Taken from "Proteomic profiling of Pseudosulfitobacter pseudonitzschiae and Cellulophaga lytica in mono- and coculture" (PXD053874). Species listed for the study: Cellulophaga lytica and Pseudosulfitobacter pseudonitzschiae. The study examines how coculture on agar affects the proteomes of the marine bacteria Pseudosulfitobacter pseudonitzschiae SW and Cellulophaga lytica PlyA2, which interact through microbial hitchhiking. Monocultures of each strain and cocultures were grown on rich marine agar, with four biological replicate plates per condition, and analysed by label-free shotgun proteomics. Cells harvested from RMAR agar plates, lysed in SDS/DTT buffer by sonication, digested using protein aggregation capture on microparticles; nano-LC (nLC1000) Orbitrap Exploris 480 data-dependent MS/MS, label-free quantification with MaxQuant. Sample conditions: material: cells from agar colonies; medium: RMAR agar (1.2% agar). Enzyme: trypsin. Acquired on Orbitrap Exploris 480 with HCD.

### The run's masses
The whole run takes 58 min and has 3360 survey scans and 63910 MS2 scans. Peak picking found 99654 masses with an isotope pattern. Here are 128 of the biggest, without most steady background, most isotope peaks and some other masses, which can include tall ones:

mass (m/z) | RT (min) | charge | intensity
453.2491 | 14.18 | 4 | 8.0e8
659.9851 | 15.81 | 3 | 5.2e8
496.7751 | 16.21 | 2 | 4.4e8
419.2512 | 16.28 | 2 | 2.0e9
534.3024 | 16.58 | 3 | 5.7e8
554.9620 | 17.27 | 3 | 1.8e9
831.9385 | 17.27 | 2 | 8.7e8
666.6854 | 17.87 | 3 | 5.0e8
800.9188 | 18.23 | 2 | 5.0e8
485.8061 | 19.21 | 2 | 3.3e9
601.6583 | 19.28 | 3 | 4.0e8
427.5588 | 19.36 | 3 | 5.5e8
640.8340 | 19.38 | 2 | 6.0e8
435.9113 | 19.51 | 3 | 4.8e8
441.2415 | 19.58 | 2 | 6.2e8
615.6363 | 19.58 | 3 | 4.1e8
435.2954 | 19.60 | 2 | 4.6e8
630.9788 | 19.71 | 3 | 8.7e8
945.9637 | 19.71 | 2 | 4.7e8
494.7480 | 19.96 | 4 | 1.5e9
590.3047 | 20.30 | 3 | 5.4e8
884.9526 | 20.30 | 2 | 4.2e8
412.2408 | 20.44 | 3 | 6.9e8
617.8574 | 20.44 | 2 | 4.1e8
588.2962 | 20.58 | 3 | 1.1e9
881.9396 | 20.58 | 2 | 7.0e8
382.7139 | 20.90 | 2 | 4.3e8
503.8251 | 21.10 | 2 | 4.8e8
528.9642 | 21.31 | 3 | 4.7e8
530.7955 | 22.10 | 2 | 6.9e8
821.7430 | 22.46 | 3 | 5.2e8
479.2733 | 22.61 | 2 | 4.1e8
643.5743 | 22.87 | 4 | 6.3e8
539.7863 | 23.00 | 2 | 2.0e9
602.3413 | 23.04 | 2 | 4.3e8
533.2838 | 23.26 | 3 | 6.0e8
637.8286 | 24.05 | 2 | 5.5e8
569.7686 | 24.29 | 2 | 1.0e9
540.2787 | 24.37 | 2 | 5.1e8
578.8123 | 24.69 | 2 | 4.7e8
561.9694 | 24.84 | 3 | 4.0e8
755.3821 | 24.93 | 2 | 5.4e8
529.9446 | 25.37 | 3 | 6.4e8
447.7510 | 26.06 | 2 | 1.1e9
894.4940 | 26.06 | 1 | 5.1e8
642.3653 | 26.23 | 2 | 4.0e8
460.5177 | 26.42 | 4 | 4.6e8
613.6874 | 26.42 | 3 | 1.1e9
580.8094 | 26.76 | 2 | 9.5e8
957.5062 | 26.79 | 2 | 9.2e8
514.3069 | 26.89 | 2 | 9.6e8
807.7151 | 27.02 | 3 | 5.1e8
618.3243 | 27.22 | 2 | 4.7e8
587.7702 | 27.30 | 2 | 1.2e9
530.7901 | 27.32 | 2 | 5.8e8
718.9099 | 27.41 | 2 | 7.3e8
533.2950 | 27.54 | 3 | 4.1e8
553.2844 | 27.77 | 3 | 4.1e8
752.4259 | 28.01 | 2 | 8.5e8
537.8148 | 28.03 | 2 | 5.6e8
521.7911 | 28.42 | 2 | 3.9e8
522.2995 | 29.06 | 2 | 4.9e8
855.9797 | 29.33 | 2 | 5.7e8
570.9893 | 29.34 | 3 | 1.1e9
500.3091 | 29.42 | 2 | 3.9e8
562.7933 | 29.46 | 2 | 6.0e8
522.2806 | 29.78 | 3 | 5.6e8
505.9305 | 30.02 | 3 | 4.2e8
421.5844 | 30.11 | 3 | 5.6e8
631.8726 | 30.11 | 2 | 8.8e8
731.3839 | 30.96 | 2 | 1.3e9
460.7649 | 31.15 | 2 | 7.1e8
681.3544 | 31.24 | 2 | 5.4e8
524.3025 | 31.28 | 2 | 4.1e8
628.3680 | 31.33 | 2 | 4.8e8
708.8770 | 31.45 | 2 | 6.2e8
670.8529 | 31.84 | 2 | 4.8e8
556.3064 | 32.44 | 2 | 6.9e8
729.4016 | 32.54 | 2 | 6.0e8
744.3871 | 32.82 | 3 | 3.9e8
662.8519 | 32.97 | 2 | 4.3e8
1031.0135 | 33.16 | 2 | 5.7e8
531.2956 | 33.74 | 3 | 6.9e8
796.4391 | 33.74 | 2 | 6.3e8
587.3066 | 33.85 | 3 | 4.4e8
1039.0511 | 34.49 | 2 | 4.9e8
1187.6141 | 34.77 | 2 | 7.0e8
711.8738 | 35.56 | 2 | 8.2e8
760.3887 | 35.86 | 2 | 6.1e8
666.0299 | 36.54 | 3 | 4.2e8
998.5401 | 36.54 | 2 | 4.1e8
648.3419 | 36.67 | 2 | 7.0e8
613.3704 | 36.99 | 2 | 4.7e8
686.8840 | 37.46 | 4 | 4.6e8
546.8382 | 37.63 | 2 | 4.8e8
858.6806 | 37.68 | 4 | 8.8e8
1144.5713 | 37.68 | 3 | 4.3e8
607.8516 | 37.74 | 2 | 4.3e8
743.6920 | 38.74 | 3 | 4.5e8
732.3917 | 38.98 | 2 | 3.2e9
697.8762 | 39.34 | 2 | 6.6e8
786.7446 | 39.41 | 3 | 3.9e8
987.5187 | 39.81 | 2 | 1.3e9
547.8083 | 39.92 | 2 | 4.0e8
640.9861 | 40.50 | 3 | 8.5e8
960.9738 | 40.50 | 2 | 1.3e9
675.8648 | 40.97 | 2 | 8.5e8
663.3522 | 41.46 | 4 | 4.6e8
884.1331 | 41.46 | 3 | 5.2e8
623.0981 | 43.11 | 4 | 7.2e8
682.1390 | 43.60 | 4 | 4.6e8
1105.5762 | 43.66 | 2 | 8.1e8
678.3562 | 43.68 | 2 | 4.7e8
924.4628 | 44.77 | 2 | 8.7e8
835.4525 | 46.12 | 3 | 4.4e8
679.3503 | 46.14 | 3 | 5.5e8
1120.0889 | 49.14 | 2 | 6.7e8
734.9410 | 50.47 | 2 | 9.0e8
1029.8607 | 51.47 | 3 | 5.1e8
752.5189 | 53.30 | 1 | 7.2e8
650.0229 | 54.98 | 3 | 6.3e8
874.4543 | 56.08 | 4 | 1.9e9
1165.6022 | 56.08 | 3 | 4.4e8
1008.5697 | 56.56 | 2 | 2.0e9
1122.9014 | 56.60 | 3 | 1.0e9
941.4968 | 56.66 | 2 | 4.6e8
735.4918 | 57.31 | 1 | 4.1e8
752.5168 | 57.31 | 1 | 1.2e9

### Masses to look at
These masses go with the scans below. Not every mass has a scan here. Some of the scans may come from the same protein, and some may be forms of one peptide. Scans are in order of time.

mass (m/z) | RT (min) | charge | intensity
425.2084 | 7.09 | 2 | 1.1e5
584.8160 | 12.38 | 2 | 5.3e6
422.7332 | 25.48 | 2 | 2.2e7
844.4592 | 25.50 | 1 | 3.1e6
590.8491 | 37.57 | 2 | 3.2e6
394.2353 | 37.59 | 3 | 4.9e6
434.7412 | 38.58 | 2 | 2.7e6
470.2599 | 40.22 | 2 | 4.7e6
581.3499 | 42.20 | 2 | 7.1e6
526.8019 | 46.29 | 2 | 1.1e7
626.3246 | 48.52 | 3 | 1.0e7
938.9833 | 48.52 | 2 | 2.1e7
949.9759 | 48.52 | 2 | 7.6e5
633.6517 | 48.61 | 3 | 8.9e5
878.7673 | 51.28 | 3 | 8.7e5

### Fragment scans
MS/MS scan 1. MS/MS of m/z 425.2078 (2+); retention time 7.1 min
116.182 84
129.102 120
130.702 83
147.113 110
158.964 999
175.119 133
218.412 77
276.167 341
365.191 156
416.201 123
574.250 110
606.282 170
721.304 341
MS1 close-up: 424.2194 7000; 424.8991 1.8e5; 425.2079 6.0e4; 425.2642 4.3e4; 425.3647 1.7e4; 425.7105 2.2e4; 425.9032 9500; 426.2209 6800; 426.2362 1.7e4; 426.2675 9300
Top candidate: KDTNDTR
Confidence in the match: firm
Source protein: UDP-glucose 6-dehydrogenase (Celly_1354, F0RHE0)
Peak assignments:
  175.119 y1
  276.167 y2
  416.201 p-H2O^2+
  574.250 b5
  606.282 y5
  721.304 y6

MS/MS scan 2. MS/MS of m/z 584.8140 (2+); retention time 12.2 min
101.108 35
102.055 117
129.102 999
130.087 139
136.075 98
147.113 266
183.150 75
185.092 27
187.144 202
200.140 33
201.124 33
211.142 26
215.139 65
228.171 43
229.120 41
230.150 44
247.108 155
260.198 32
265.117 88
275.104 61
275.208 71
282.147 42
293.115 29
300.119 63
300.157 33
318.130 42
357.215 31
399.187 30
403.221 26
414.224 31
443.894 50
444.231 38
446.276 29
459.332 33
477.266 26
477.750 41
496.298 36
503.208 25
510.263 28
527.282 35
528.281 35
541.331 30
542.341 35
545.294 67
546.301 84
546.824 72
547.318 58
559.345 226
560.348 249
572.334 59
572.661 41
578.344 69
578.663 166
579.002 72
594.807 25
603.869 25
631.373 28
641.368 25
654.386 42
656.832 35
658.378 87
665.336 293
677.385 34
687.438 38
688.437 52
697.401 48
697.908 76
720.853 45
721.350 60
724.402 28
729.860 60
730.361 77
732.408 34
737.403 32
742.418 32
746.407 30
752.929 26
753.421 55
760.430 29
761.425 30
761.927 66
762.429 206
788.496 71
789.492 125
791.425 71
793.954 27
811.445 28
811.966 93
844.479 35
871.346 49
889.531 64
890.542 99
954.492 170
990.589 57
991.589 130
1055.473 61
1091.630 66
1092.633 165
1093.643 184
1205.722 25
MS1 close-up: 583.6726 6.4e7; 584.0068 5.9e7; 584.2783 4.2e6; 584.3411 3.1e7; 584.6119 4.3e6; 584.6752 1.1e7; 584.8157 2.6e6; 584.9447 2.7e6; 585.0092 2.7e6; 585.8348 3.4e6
Top candidate: TLYNTVSDKK
Confidence in the match: firm
Source protein: UDP-glucose 6-dehydrogenase (Celly_1354, F0RHE0)
Peak assignments:
  101.108 K immonium
  129.102 y1-H2O
  130.087 y1-NH3
  136.075 Y immonium
  147.113 y1
  187.144 a2
  215.139 b2
  275.208 y2
  477.266 y4
  477.750 y8^2+
  677.385 y6
  791.425 y7
  954.492 y8
Further peaks fit a co-eluting peptide: KVESTITTTTKPTTIK [z=3] - b2 228.171, y2 260.198, b3 357.215, b5 545.294, y5 559.345, b6 658.378, y6 687.438, y8 889.531, y9 990.589, y10 1091.630

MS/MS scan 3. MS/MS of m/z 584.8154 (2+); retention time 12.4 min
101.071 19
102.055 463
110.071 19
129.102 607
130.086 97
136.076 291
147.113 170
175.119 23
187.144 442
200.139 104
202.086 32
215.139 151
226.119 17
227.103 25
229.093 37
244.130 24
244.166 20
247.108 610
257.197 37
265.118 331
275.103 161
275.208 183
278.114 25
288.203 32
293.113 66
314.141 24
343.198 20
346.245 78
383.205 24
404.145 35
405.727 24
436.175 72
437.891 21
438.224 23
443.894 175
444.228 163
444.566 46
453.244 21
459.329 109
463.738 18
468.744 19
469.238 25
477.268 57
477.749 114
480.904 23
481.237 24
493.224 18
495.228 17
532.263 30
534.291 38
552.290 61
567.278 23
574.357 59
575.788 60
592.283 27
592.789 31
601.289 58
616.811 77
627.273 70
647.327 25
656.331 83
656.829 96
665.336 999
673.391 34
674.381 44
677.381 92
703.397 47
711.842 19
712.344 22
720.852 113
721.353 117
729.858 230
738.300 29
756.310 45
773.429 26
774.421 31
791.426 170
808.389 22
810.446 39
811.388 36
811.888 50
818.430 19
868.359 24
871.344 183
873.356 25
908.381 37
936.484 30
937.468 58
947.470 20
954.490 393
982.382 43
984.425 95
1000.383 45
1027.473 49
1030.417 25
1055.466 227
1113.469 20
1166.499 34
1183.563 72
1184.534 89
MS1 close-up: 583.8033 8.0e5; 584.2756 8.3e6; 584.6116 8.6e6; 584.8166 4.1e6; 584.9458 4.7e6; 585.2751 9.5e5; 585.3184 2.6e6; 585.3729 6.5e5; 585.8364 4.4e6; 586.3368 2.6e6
The same precursor as scan 2 and at about the same time. Shared peaks include that scan's b2, y1, y2, y4, y6, y7, y8 and y8^2+.
Top candidate: TLYNTVSDKK
Confidence in the match: firm
Source protein: UDP-glucose 6-dehydrogenase (Celly_1354, F0RHE0)
Peak assignments:
  129.102 y1-H2O
  130.086 y1-NH3
  136.076 Y immonium
  147.113 y1
  187.144 a2
  215.139 b2
  257.197 y2-H2O
  275.208 y2
  468.744 y8-H2O^2+
  469.238 y8-NH3^2+
  477.268 y4
  477.749 y8^2+
  534.291 y9^2+
  677.381 y6
  791.426 y7
  936.484 y8-H2O
  937.468 y8-NH3
  954.490 y8
Further peaks fit a co-eluting peptide: EYEPEREDEDLAKK [z=3] - b2 293.113, y3 346.245, y4 459.329, y5 574.357, y6 703.397, y7 818.430, y8 947.470

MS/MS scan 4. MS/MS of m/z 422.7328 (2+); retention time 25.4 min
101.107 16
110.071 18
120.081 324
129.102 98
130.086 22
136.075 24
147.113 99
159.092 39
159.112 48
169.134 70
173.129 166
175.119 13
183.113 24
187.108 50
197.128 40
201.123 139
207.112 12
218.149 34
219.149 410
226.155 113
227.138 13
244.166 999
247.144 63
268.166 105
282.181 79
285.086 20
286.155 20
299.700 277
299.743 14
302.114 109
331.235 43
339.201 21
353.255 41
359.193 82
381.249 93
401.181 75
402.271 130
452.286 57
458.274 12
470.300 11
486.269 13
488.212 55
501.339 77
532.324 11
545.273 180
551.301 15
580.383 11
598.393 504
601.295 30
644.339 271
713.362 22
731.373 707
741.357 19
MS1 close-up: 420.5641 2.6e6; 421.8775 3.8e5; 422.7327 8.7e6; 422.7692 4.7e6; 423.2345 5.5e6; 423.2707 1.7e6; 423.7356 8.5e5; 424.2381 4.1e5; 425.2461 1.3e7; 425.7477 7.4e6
Top candidate: ISVWDPK
Confidence in the match: firm
Source protein: UDP-glucose 6-dehydrogenase (Celly_1354, F0RHE0)
Peak assignments:
  101.107 K immonium
  129.102 y1-H2O
  130.086 y1-NH3
  147.113 y1
  159.092 W immonium
  159.112 int. SV-CO
  173.129 a2
  183.113 b2-H2O
  187.108 int. SV
  201.123 b2
  226.155 y2-H2O
  227.138 y2-NH3
  244.166 y2
  282.181 b3-H2O
  286.155 int. VW
  302.114 int. WD
  359.193 y3
  401.181 int. VWD
  458.274 a4
  486.269 b4
  488.212 int. SVWD
  545.273 y4
  601.295 b5
  644.339 y5
  713.362 y6-H2O
  731.373 y6
Further peaks fit a co-eluting peptide: FVPVALAK [z=2] - y2 218.149, b2 247.144, y3 331.235, y4 402.271, y5 501.339, y6 598.393

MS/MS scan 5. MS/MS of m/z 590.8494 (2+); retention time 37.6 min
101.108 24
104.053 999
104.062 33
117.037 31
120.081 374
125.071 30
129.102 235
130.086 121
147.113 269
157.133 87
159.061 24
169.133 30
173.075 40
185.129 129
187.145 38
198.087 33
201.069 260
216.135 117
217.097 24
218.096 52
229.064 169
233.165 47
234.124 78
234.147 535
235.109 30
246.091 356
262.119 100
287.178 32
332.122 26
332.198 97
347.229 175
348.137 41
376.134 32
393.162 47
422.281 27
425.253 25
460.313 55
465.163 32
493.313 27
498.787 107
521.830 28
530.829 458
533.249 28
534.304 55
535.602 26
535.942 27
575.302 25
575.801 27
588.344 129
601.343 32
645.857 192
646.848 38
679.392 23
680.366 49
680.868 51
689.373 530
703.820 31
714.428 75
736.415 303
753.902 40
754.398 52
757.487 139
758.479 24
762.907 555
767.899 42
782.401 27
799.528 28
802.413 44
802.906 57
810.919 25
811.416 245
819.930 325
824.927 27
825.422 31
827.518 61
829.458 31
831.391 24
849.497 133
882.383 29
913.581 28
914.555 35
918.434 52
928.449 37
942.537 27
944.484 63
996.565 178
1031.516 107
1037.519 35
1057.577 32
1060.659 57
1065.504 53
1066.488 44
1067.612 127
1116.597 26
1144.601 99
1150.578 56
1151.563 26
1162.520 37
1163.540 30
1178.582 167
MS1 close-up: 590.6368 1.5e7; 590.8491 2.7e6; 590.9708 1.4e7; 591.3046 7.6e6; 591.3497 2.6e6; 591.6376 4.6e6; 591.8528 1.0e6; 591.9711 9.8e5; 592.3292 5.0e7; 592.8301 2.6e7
Top candidate: IAFLGWAFKK
Confidence in the match: firm
Source protein: UDP-glucose 6-dehydrogenase (Celly_1354, F0RHE0)
Peak assignments:
  101.108 K immonium
  120.081 F immonium
  129.102 y1-H2O
  130.086 y1-NH3
  147.113 y1
  157.133 a2
  185.129 b2
  332.198 b3
  422.281 y3
  425.253 y7^2+
  493.313 y4
  498.787 y8^2+
  534.304 y9^2+
  679.392 y5
  736.415 y6
  849.497 y7
  996.565 y8
  1067.612 y9
Further peaks fit a co-eluting peptide: MNFSDDFRPSLLLSK [z=3] - y2 234.147, b2 246.091, y3 347.229, b3 393.162, y4 460.313, y7 757.487, y8 913.581, y9 1060.659

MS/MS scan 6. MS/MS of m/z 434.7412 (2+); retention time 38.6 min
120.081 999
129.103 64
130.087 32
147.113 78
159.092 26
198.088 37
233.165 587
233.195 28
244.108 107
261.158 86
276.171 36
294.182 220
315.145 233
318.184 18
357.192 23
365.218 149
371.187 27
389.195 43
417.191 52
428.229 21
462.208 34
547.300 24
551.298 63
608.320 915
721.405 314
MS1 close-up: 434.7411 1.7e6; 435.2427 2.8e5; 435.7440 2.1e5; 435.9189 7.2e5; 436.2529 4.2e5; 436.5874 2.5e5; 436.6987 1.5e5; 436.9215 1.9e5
Top candidate: FLGWAFK
Confidence in the match: firm
Source protein: UDP-glucose 6-dehydrogenase (Celly_1354, F0RHE0)
Peak assignments:
  120.081 F immonium
  129.103 y1-H2O
  130.087 y1-NH3
  147.113 y1
  159.092 W immonium
  233.165 a2
  244.108 int. GW
  261.158 b2
  276.171 y2-H2O
  294.182 y2
  315.145 int. GWA
  318.184 b3
  357.192 int. LGW
  365.218 y3
  428.229 int. LGWA
  551.298 y4
  608.320 y5
  721.405 y6

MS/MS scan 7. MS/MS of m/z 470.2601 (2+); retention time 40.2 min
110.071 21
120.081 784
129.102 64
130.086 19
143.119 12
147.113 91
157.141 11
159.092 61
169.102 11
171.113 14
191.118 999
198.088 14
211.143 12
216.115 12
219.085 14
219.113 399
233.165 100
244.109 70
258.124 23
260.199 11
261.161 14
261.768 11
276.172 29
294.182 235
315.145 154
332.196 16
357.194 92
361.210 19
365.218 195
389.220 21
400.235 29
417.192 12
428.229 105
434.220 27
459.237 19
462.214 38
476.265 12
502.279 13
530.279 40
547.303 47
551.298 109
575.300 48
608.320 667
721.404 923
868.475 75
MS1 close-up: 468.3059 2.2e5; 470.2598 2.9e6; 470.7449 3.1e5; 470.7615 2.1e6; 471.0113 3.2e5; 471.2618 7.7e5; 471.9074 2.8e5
Compared with scan 6, the neutral mass is about 71.04 Da heavier. The peaks in common include scan 6's y1, y2, y3, y4, y5 and y6. Shifted by that mass: scan 6's b2 to 332.196 (b3 here), b3 to 389.220 (b4 here).
Top candidate: AFLGWAFK
Confidence in the match: firm
Source protein: UDP-glucose 6-dehydrogenase (Celly_1354, F0RHE0)
Peak assignments:
  120.081 F immonium
  129.102 y1-H2O
  130.086 y1-NH3
  143.119 int. LG-CO
  147.113 y1
  159.092 W immonium
  171.113 int. LG
  191.118 a2
  216.115 int. GW-CO
  219.113 b2
  233.165 int. FL-CO
  244.109 int. GW
  258.124 int. WA
  261.161 int. FL
  276.172 y2-H2O
  294.182 y2
  315.145 int. GWA
  332.196 b3
  357.194 int. LGW
  361.210 y6^2+
  365.218 y3
  389.220 b4
  428.229 int. LGWA
  462.214 int. GWAF
  547.303 a5
  551.298 y4
  575.300 b5
  608.320 y5
  721.404 y6
  868.475 y7

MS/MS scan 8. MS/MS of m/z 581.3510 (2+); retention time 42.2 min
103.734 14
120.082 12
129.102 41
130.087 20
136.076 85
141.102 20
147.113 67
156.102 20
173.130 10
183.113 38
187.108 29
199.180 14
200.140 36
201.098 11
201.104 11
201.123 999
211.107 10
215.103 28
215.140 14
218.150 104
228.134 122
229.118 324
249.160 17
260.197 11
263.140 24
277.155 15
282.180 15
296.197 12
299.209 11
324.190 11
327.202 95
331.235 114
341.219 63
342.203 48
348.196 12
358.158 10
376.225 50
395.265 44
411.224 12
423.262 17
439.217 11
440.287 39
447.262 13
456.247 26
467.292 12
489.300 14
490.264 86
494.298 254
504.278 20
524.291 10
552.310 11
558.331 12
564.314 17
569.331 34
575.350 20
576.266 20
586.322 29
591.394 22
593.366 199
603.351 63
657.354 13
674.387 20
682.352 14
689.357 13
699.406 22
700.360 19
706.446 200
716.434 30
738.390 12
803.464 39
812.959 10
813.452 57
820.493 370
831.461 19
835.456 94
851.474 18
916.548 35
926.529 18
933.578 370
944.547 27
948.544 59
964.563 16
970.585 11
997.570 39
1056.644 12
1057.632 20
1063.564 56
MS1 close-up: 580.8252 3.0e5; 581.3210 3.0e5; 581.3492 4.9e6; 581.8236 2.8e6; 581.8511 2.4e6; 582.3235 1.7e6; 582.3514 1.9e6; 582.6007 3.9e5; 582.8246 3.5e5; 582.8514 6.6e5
Top candidate: DILNLVYIAK
Confidence in the match: firm
Source protein: UDP-glucose 6-dehydrogenase (Celly_1354, F0RHE0)
Peak assignments:
  129.102 y1-H2O
  130.087 y1-NH3
  136.076 Y immonium
  147.113 y1
  200.140 y2-H2O
  201.123 a2
  211.107 b2-H2O
  218.150 y2
  228.134 int. LN
  229.118 b2
  249.160 int. YI-CO
  263.140 int. VY
  277.155 int. YI
  324.190 b3-H2O
  327.202 int. NLV
  331.235 y3
  341.219 int. ILN
  342.203 b3
  376.225 int. LVY
  439.217 b4-NH3
  440.287 int. LNLV
  447.262 int. VYIA
  456.247 b4
  467.292 y8^2+
  490.264 int. NLVY
  494.298 y4
  569.331 b5
  593.366 y5
  706.446 y6
  803.464 y7-NH3
  813.452 b7-H2O
  820.493 y7
  831.461 b7
  916.548 y8-NH3
  926.529 b8-H2O
  933.578 y8
  944.547 b8
  997.570 b9-H2O

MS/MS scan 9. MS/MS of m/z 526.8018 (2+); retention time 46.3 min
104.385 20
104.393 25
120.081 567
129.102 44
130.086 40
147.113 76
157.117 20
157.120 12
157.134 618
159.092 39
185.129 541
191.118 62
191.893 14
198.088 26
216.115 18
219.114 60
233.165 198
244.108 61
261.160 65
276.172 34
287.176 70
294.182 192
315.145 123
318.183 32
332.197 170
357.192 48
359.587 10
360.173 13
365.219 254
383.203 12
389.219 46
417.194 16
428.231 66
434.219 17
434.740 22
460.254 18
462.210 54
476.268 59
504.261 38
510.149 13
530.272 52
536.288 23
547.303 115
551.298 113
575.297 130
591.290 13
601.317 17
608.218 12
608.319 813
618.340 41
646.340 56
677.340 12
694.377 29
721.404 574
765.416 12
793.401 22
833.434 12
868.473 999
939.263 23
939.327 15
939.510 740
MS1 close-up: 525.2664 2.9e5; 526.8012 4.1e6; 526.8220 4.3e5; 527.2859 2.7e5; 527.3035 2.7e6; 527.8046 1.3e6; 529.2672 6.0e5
Relative to scan 7, this peptide measures about 113.08 Da heavier. The peaks in common include that scan's y1, y2, y3, y4, y5, y6 and y7. Shifted by that mass: that scan's b2 to 332.197 (b3 here).
Top candidate: IAFLGWAFK
Confidence in the match: firm
Source protein: UDP-glucose 6-dehydrogenase (Celly_1354, F0RHE0)
Peak assignments:
  120.081 F immonium
  129.102 y1-H2O
  130.086 y1-NH3
  147.113 y1
  157.134 a2
  159.092 W immonium
  185.129 b2
  191.118 int. AF-CO
  216.115 int. GW-CO
  219.114 int. AF
  233.165 int. FL-CO
  244.108 int. GW
  261.160 int. FL
  276.172 y2-H2O
  294.182 y2
  315.145 int. GWA
  318.183 int. FLG
  332.197 b3
  357.192 int. LGW
  365.219 y3
  389.219 int. AFLG
  428.231 int. LGWA
  434.740 y7^2+
  462.210 int. GWAF
  504.261 int. FLGW
  551.298 y4
  591.290 y5-NH3
  608.319 y5
  721.404 y6
  868.473 y7
  939.510 y8

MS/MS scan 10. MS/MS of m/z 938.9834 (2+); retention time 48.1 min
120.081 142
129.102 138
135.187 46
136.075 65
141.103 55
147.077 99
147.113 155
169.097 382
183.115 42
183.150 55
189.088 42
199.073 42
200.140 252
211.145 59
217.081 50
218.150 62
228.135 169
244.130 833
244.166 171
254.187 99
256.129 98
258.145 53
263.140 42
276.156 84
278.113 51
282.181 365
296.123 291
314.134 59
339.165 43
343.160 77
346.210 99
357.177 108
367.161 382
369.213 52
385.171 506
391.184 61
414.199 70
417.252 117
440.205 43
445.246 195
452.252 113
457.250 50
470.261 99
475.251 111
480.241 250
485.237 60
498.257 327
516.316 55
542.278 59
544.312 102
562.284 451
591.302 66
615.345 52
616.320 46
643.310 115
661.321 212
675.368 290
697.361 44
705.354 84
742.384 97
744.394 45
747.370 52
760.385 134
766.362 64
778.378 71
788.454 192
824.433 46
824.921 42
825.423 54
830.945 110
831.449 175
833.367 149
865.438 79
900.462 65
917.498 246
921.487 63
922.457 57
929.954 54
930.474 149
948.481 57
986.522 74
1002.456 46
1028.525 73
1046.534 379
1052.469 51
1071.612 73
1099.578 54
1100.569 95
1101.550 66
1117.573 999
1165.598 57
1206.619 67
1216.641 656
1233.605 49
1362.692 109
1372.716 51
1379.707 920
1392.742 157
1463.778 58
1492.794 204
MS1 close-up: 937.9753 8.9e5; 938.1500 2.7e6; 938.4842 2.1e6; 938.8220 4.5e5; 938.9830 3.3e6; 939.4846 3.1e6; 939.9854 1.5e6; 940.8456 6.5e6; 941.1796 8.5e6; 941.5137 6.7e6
Top candidate: ESPAIYVAEELLSEQAK
Confidence in the match: firm
Source protein: UDP-glucose 6-dehydrogenase (Celly_1354, F0RHE0)
Peak assignments:
  129.102 y1-H2O
  136.075 Y immonium
  141.103 int. PA-CO
  147.113 y1
  169.097 int. PA
  189.088 a2
  199.073 b2-H2O
  200.140 y2-H2O
  217.081 b2
  218.150 y2
  256.129 int. SPA
  263.140 int. YV
  282.181 int. PAI
  296.123 b3-H2O
  314.134 b3
  346.210 y3
  357.177 a4
  367.161 b4-H2O
  369.213 int. SPAI
  385.171 b4
  445.246 int. PAIY
  470.261 a5
  475.251 y4
  480.241 b5-H2O
  498.257 b5
  544.312 int. PAIYV
  562.284 y5
  643.310 b6-H2O
  661.321 b6
  675.368 y6
  742.384 b7-H2O
  760.385 b7
  788.454 y7
  830.945 y15^2+
  831.449 y15^2+ isotope
  900.462 y8-NH3
  917.498 y8
  930.474 p-NH3^2+
  1028.525 y9-H2O
  1046.534 y9
  1099.578 y10-H2O
  1117.573 y10
  1216.641 y11
  1362.692 y12-NH3
  1379.707 y12
  1492.794 y13

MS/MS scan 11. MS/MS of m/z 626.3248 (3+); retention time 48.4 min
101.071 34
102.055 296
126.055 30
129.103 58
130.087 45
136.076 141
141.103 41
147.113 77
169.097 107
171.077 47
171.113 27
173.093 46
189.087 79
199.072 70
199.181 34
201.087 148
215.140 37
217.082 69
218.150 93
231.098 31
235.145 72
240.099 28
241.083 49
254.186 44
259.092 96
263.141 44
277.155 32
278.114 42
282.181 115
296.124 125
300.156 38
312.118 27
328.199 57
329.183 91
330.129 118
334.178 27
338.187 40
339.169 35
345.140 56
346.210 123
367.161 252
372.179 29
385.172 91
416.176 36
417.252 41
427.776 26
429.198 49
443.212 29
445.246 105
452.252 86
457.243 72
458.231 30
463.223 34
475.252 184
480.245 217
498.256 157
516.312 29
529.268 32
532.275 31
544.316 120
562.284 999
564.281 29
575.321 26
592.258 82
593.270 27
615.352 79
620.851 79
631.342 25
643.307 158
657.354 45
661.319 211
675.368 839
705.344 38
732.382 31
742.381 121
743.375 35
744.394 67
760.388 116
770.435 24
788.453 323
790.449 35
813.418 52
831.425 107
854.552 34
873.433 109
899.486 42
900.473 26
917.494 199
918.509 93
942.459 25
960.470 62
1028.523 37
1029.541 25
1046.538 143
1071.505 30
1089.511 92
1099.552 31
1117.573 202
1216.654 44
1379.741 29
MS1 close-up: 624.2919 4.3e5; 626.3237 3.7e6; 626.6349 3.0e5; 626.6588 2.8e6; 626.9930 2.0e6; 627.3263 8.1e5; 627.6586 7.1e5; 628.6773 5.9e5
The same neutral mass as scan 10, in a different charge state and at about the same time. Shared peaks include that scan's y4, y5, y6, y7, y8, y9, y10 and y11.
Top candidate: ESPAIYVAEELLSEQAK
Confidence in the match: firm
Source protein: UDP-glucose 6-dehydrogenase (Celly_1354, F0RHE0)
Peak assignments:
  101.071 Q immonium
  102.055 a1
  129.103 y1-H2O
  130.087 y1-NH3
  136.076 Y immonium
  141.103 int. PA-CO
  147.113 y1
  169.097 int. PA
  171.113 int. VA
  173.093 int. AE-CO
  189.087 a2
  199.072 b2-H2O
  201.087 int. AE
  217.082 b2
  218.150 y2
  231.098 int. EE-CO
  235.145 int. YV-CO
  241.083 int. EE-H2O
  259.092 int. EE
  263.141 int. YV
  277.155 int. IY
  282.181 int. PAI
  296.124 b3-H2O
  300.156 int. VAE
  312.118 int. AEE-H2O
  328.199 y3-H2O
  329.183 y3-NH3
  330.129 int. AEE
  334.178 int. YVA
  338.187 y6^2+
  345.140 int. SEQ
  346.210 y3
  367.161 b4-H2O
  372.179 int. EEL
  385.172 b4
  416.176 int. SEQA
  429.198 int. VAEE
  443.212 int. AEEL
  445.246 int. PAIY
  457.243 y4-H2O
  463.223 int. YVAE
  475.252 y4
  480.245 b5-H2O
  498.256 b5
  544.316 int. PAIYV
  562.284 y5
  615.352 int. PAIYVA
  643.307 b6-H2O
  657.354 y6-H2O
  661.319 b6
  675.368 y6
  742.381 b7-H2O
  760.388 b7
  770.435 y7-H2O
  788.453 y7
  813.418 b8-H2O
  831.425 b8
  899.486 y8-H2O
  900.473 y8-NH3
  917.494 y8
  942.459 b9-H2O
  960.470 b9
  1028.523 y9-H2O
  1046.538 y9
  1071.505 b10-H2O
  1089.511 b10
  1117.573 y10
  1216.654 y11

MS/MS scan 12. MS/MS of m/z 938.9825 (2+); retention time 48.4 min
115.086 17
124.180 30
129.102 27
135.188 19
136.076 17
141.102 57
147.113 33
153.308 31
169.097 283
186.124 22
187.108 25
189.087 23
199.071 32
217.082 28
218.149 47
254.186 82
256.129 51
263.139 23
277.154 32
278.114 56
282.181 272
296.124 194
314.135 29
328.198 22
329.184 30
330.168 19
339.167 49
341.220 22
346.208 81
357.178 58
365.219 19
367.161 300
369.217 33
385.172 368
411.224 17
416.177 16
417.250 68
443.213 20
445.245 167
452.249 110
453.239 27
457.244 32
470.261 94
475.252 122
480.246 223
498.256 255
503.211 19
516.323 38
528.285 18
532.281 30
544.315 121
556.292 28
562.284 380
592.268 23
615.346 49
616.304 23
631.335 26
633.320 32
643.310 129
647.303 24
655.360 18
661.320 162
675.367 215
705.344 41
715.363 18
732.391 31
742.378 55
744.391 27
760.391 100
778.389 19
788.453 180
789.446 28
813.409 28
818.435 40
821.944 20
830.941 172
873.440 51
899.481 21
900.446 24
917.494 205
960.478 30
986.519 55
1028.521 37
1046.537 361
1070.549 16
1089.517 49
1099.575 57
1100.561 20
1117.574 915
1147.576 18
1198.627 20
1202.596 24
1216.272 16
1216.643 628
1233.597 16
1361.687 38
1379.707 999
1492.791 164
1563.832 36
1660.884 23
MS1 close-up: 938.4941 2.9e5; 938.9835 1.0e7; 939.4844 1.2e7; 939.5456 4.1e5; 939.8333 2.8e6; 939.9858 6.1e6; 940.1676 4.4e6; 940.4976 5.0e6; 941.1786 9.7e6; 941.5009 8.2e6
The same precursor as scan 10 and at about the same time. Recurring here: scan 10's y7, y8, y9, y10, y11, y12, y13 and y15^2+.
Top candidate: ESPAIYVAEELLSEQAK
Confidence in the match: firm
Source protein: UDP-glucose 6-dehydrogenase (Celly_1354, F0RHE0)
Peak assignments:
  129.102 y1-H2O
  136.076 Y immonium
  141.102 int. PA-CO
  147.113 y1
  169.097 int. PA
  189.087 a2
  199.071 b2-H2O
  217.082 b2
  218.149 y2
  256.129 int. SPA
  263.139 int. YV
  277.154 int. IY
  282.181 int. PAI
  296.124 b3-H2O
  314.135 b3
  328.198 y3-H2O
  329.184 y3-NH3
  330.168 int. LSE
  346.208 y3
  357.178 a4
  367.161 b4-H2O
  385.172 b4
  416.177 int. SEQA
  443.213 int. AEEL
  445.245 int. PAIY
  457.244 y4-H2O
  470.261 a5
  475.252 y4
  480.246 b5-H2O
  498.256 b5
  544.315 int. PAIYV
  562.284 y5
  643.310 b6-H2O
  661.320 b6
  675.367 y6
  732.391 a7
  742.378 b7-H2O
  760.391 b7
  788.453 y7
  813.409 b8-H2O
  821.944 y15-H2O^2+
  830.941 y15^2+
  899.481 y8-H2O
  917.494 y8
  1028.521 y9-H2O
  1046.537 y9
  1089.517 b10
  1117.574 y10
  1198.627 y11-H2O
  1202.596 b11
  1216.643 y11
  1361.687 y12-H2O
  1379.707 y12
  1492.791 y13
  1563.832 y14
  1660.884 y15

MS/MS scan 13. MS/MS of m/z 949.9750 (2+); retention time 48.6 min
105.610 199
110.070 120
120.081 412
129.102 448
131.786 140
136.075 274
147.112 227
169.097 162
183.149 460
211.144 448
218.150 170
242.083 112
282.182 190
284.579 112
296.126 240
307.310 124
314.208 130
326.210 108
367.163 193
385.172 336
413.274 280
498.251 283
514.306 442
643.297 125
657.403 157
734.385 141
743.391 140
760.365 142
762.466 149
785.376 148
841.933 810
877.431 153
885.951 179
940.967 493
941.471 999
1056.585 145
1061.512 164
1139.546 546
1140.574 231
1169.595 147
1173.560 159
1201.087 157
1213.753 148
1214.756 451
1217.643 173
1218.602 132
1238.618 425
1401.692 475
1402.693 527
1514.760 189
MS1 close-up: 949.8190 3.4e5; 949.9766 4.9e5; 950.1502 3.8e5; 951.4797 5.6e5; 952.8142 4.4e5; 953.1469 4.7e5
Compared with scan 11, the neutral mass is about 21.98 Da heavier. The peaks in common include that scan's b4, b5, y1 and y2. Shifted by that mass: that scan's y10 to 1139.546, y11 to 1238.618.
Top candidate: ESPAIYVAEELLSEQAK with a sodium ion in place of a proton (+21.982 Da); the site is not settled
Confidence in the match: good
Source protein: UDP-glucose 6-dehydrogenase (Celly_1354, F0RHE0)
Peak assignments:
  129.102 y1-H2O
  136.075 Y immonium
  147.112 y1
  169.097 int. PA
  218.150 y2
  282.182 int. PAI
  296.126 b3-H2O
  314.208 int. LLS
  367.163 b4-H2O
  385.172 b4
  498.251 b5
  643.297 b6-H2O
  841.933 y15^2+
  940.967 p-H2O^2+
  941.471 p-NH3^2+
  1139.546 y10
  1238.618 y11
  1401.692 y12
  1402.693 b13
  1514.760 y13

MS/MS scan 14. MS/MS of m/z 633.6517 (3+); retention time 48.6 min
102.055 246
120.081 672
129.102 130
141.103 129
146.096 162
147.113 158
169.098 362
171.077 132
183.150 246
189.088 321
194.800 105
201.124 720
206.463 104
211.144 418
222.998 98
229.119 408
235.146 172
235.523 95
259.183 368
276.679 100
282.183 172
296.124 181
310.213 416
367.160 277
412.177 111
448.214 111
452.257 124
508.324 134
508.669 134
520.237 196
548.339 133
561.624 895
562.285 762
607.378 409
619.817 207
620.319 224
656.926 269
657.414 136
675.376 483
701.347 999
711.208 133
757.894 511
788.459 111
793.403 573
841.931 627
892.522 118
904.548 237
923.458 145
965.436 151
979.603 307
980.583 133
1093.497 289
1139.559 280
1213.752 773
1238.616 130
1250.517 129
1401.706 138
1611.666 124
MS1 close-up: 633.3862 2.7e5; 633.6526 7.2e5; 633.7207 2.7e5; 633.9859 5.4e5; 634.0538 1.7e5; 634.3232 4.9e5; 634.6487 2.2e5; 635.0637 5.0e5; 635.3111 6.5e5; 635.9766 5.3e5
Same neutral mass as scan 13, in a different charge state and at about the same time. A modification may sit on another residue here, which would move the fragments between the two sites. The peaks in common include that scan's y1, y10, y11, y12 and y15^2+.
Top candidate: ESPAIYVAEELLSEQAK plus a sodium ion in place of a proton (+21.982 Da), site not determined
Confidence in the match: good
Source protein: UDP-glucose 6-dehydrogenase (Celly_1354, F0RHE0)
Peak assignments:
  102.055 a1
  129.102 y1-H2O
  141.103 int. PA-CO
  147.113 y1
  169.098 int. PA
  189.088 a2
  201.124 y2-NH3
  282.183 int. PAI
  296.124 b3-H2O
  367.160 b4-H2O
  561.624 y15^3+
  562.285 y5
  619.817 y11^2+
  620.319 y11^2+ isotope
  675.376 y6
  701.347 y12^2+
  757.894 y13^2+
  788.459 y7
  793.403 y14^2+
  841.931 y15^2+
  1093.497 b10-H2O
  1139.559 y10
  1238.616 y11
  1401.706 y12

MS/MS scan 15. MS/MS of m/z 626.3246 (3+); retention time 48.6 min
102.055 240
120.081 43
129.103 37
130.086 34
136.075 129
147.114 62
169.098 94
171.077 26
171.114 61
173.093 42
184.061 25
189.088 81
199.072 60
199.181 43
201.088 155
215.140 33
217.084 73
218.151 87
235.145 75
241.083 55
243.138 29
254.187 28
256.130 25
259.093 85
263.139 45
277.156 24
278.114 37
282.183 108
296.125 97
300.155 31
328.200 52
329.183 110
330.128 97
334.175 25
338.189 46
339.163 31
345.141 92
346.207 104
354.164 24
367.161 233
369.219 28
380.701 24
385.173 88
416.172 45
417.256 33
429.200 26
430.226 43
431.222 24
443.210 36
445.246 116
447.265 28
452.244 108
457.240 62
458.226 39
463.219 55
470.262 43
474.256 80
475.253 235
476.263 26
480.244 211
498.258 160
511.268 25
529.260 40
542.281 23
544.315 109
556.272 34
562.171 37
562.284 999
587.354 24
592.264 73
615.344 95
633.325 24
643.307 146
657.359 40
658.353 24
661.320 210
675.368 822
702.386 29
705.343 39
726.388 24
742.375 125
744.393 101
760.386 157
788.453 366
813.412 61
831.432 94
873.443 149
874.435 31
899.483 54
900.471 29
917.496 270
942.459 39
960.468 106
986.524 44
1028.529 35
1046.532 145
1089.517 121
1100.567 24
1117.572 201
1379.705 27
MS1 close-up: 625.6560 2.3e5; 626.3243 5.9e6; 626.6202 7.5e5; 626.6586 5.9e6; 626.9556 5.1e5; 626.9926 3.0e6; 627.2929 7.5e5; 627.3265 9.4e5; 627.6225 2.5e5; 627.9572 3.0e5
The same neutral mass as scan 10, at another charge. Recurring here: scan 10's y4, y5, y6, y7, y8, y9, y10 and y12.
Top candidate: ESPAIYVAEELLSEQAK
Confidence in the match: firm
Source protein: UDP-glucose 6-dehydrogenase (Celly_1354, F0RHE0)
Peak assignments:
  102.055 a1
  129.103 y1-H2O
  130.086 y1-NH3
  136.075 Y immonium
  147.114 y1
  169.098 int. PA
  171.114 int. VA
  173.093 int. AE-CO
  189.088 a2
  199.072 b2-H2O
  201.088 int. AE
  217.084 b2
  218.151 y2
  235.145 int. YV-CO
  241.083 int. EE-H2O
  256.130 int. SPA
  259.093 int. EE
  263.139 int. YV
  277.156 int. IY
  282.183 int. PAI
  296.125 b3-H2O
  300.155 int. VAE
  328.200 y3-H2O
  329.183 y3-NH3
  330.128 int. AEE
  334.175 int. YVA
  338.189 y6^2+
  345.141 int. SEQ
  346.207 y3
  367.161 b4-H2O
  385.173 b4
  429.200 int. VAEE
  445.246 int. PAIY
  457.240 y4-H2O
  458.226 y4-NH3
  463.219 int. YVAE
  470.262 a5
  475.253 y4
  480.244 b5-H2O
  498.258 b5
  544.315 int. PAIYV
  562.284 y5
  633.325 a6
  643.307 b6-H2O
  657.359 y6-H2O
  661.320 b6
  675.368 y6
  742.375 b7-H2O
  760.386 b7
  788.453 y7
  813.412 b8-H2O
  831.432 b8
  899.483 y8-H2O
  900.471 y8-NH3
  917.496 y8
  942.459 b9-H2O
  960.468 b9
  1028.529 y9-H2O
  1046.532 y9
  1089.517 b10
  1117.572 y10
  1379.705 y12

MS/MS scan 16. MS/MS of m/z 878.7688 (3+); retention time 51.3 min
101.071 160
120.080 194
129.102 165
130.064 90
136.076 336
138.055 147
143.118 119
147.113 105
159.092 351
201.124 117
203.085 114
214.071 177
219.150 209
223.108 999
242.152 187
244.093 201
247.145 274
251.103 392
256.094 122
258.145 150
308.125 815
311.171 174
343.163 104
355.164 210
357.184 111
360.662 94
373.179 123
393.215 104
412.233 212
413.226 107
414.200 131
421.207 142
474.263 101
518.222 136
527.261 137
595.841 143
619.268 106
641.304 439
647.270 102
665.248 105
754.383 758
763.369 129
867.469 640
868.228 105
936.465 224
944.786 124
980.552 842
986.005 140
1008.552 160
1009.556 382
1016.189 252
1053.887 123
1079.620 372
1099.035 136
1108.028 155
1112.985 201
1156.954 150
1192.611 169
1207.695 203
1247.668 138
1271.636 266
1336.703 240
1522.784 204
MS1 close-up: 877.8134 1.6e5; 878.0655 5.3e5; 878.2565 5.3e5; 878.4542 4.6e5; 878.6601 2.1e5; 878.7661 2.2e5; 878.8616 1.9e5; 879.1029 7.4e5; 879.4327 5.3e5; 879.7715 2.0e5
Top candidate: SYGLNEVADYWEQVIILNDHQK
Confidence in the match: firm
Source protein: UDP-glucose 6-dehydrogenase (Celly_1354, F0RHE0)
Peak assignments:
  101.071 Q immonium
  129.102 y1-H2O
  136.076 Y immonium
  147.113 y1
  159.092 W immonium
  223.108 a2
  244.093 int. NE
  251.103 b2
  258.145 y2-NH3
  308.125 b3
  343.163 int. NEV
  393.215 a4
  412.233 y3
  414.200 int. GLNE
  421.207 b4
  518.222 b5-NH3
  527.261 y4
  595.841 y10-NH3^2+
  641.304 y5
  647.270 b6-NH3
  754.383 y6
  763.369 b7
  867.469 y7
  936.465 y15^2+
  980.552 y8
  986.005 y16^2+
  1079.620 y9
  1099.035 y18-NH3^2+
  1192.611 y20^2+
  1207.695 y10
  1336.703 y11
  1522.784 y12

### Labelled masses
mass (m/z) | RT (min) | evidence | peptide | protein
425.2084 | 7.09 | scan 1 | KDTNDTR | UDP-glucose 6-dehydrogenase (F0RHE0)
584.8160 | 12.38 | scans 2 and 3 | TLYNTVSDKK | UDP-glucose 6-dehydrogenase (F0RHE0)
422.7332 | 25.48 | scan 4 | ISVWDPK | UDP-glucose 6-dehydrogenase (F0RHE0)
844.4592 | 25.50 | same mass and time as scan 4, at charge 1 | ISVWDPK | UDP-glucose 6-dehydrogenase (F0RHE0)
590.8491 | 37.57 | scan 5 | IAFLGWAFKK | UDP-glucose 6-dehydrogenase (F0RHE0)
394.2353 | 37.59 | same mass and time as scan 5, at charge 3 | IAFLGWAFKK | UDP-glucose 6-dehydrogenase (F0RHE0)
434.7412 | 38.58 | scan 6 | FLGWAFK | UDP-glucose 6-dehydrogenase (F0RHE0)
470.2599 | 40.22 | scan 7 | AFLGWAFK | UDP-glucose 6-dehydrogenase (F0RHE0)
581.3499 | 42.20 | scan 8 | DILNLVYIAK | UDP-glucose 6-dehydrogenase (F0RHE0)
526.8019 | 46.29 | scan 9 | IAFLGWAFK | UDP-glucose 6-dehydrogenase (F0RHE0)
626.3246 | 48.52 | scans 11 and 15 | ESPAIYVAEELLSEQAK | UDP-glucose 6-dehydrogenase (F0RHE0)
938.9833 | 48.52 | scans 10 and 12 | ESPAIYVAEELLSEQAK | UDP-glucose 6-dehydrogenase (F0RHE0)
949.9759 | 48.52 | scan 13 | ESPAIYVAEELLSEQAK plus a sodium ion in place of a proton (+21.982 Da), site not determined | UDP-glucose 6-dehydrogenase (F0RHE0)
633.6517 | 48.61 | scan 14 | ESPAIYVAEELLSEQAK plus a sodium ion in place of a proton (+21.982 Da), site not determined | UDP-glucose 6-dehydrogenase (F0RHE0)
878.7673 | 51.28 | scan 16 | SYGLNEVADYWEQVIILNDHQK | UDP-glucose 6-dehydrogenase (F0RHE0)

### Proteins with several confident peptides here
- Scans 1, 2, 3, 4, 5, 6, 7, 8, 9, 10, 11, 12, 13, 14, 15 and 16: 10 peptides of UDP-glucose 6-dehydrogenase (Celly_1354, F0RHE0). These scans cover residues 281-312 and 322-371 of its 466 residues.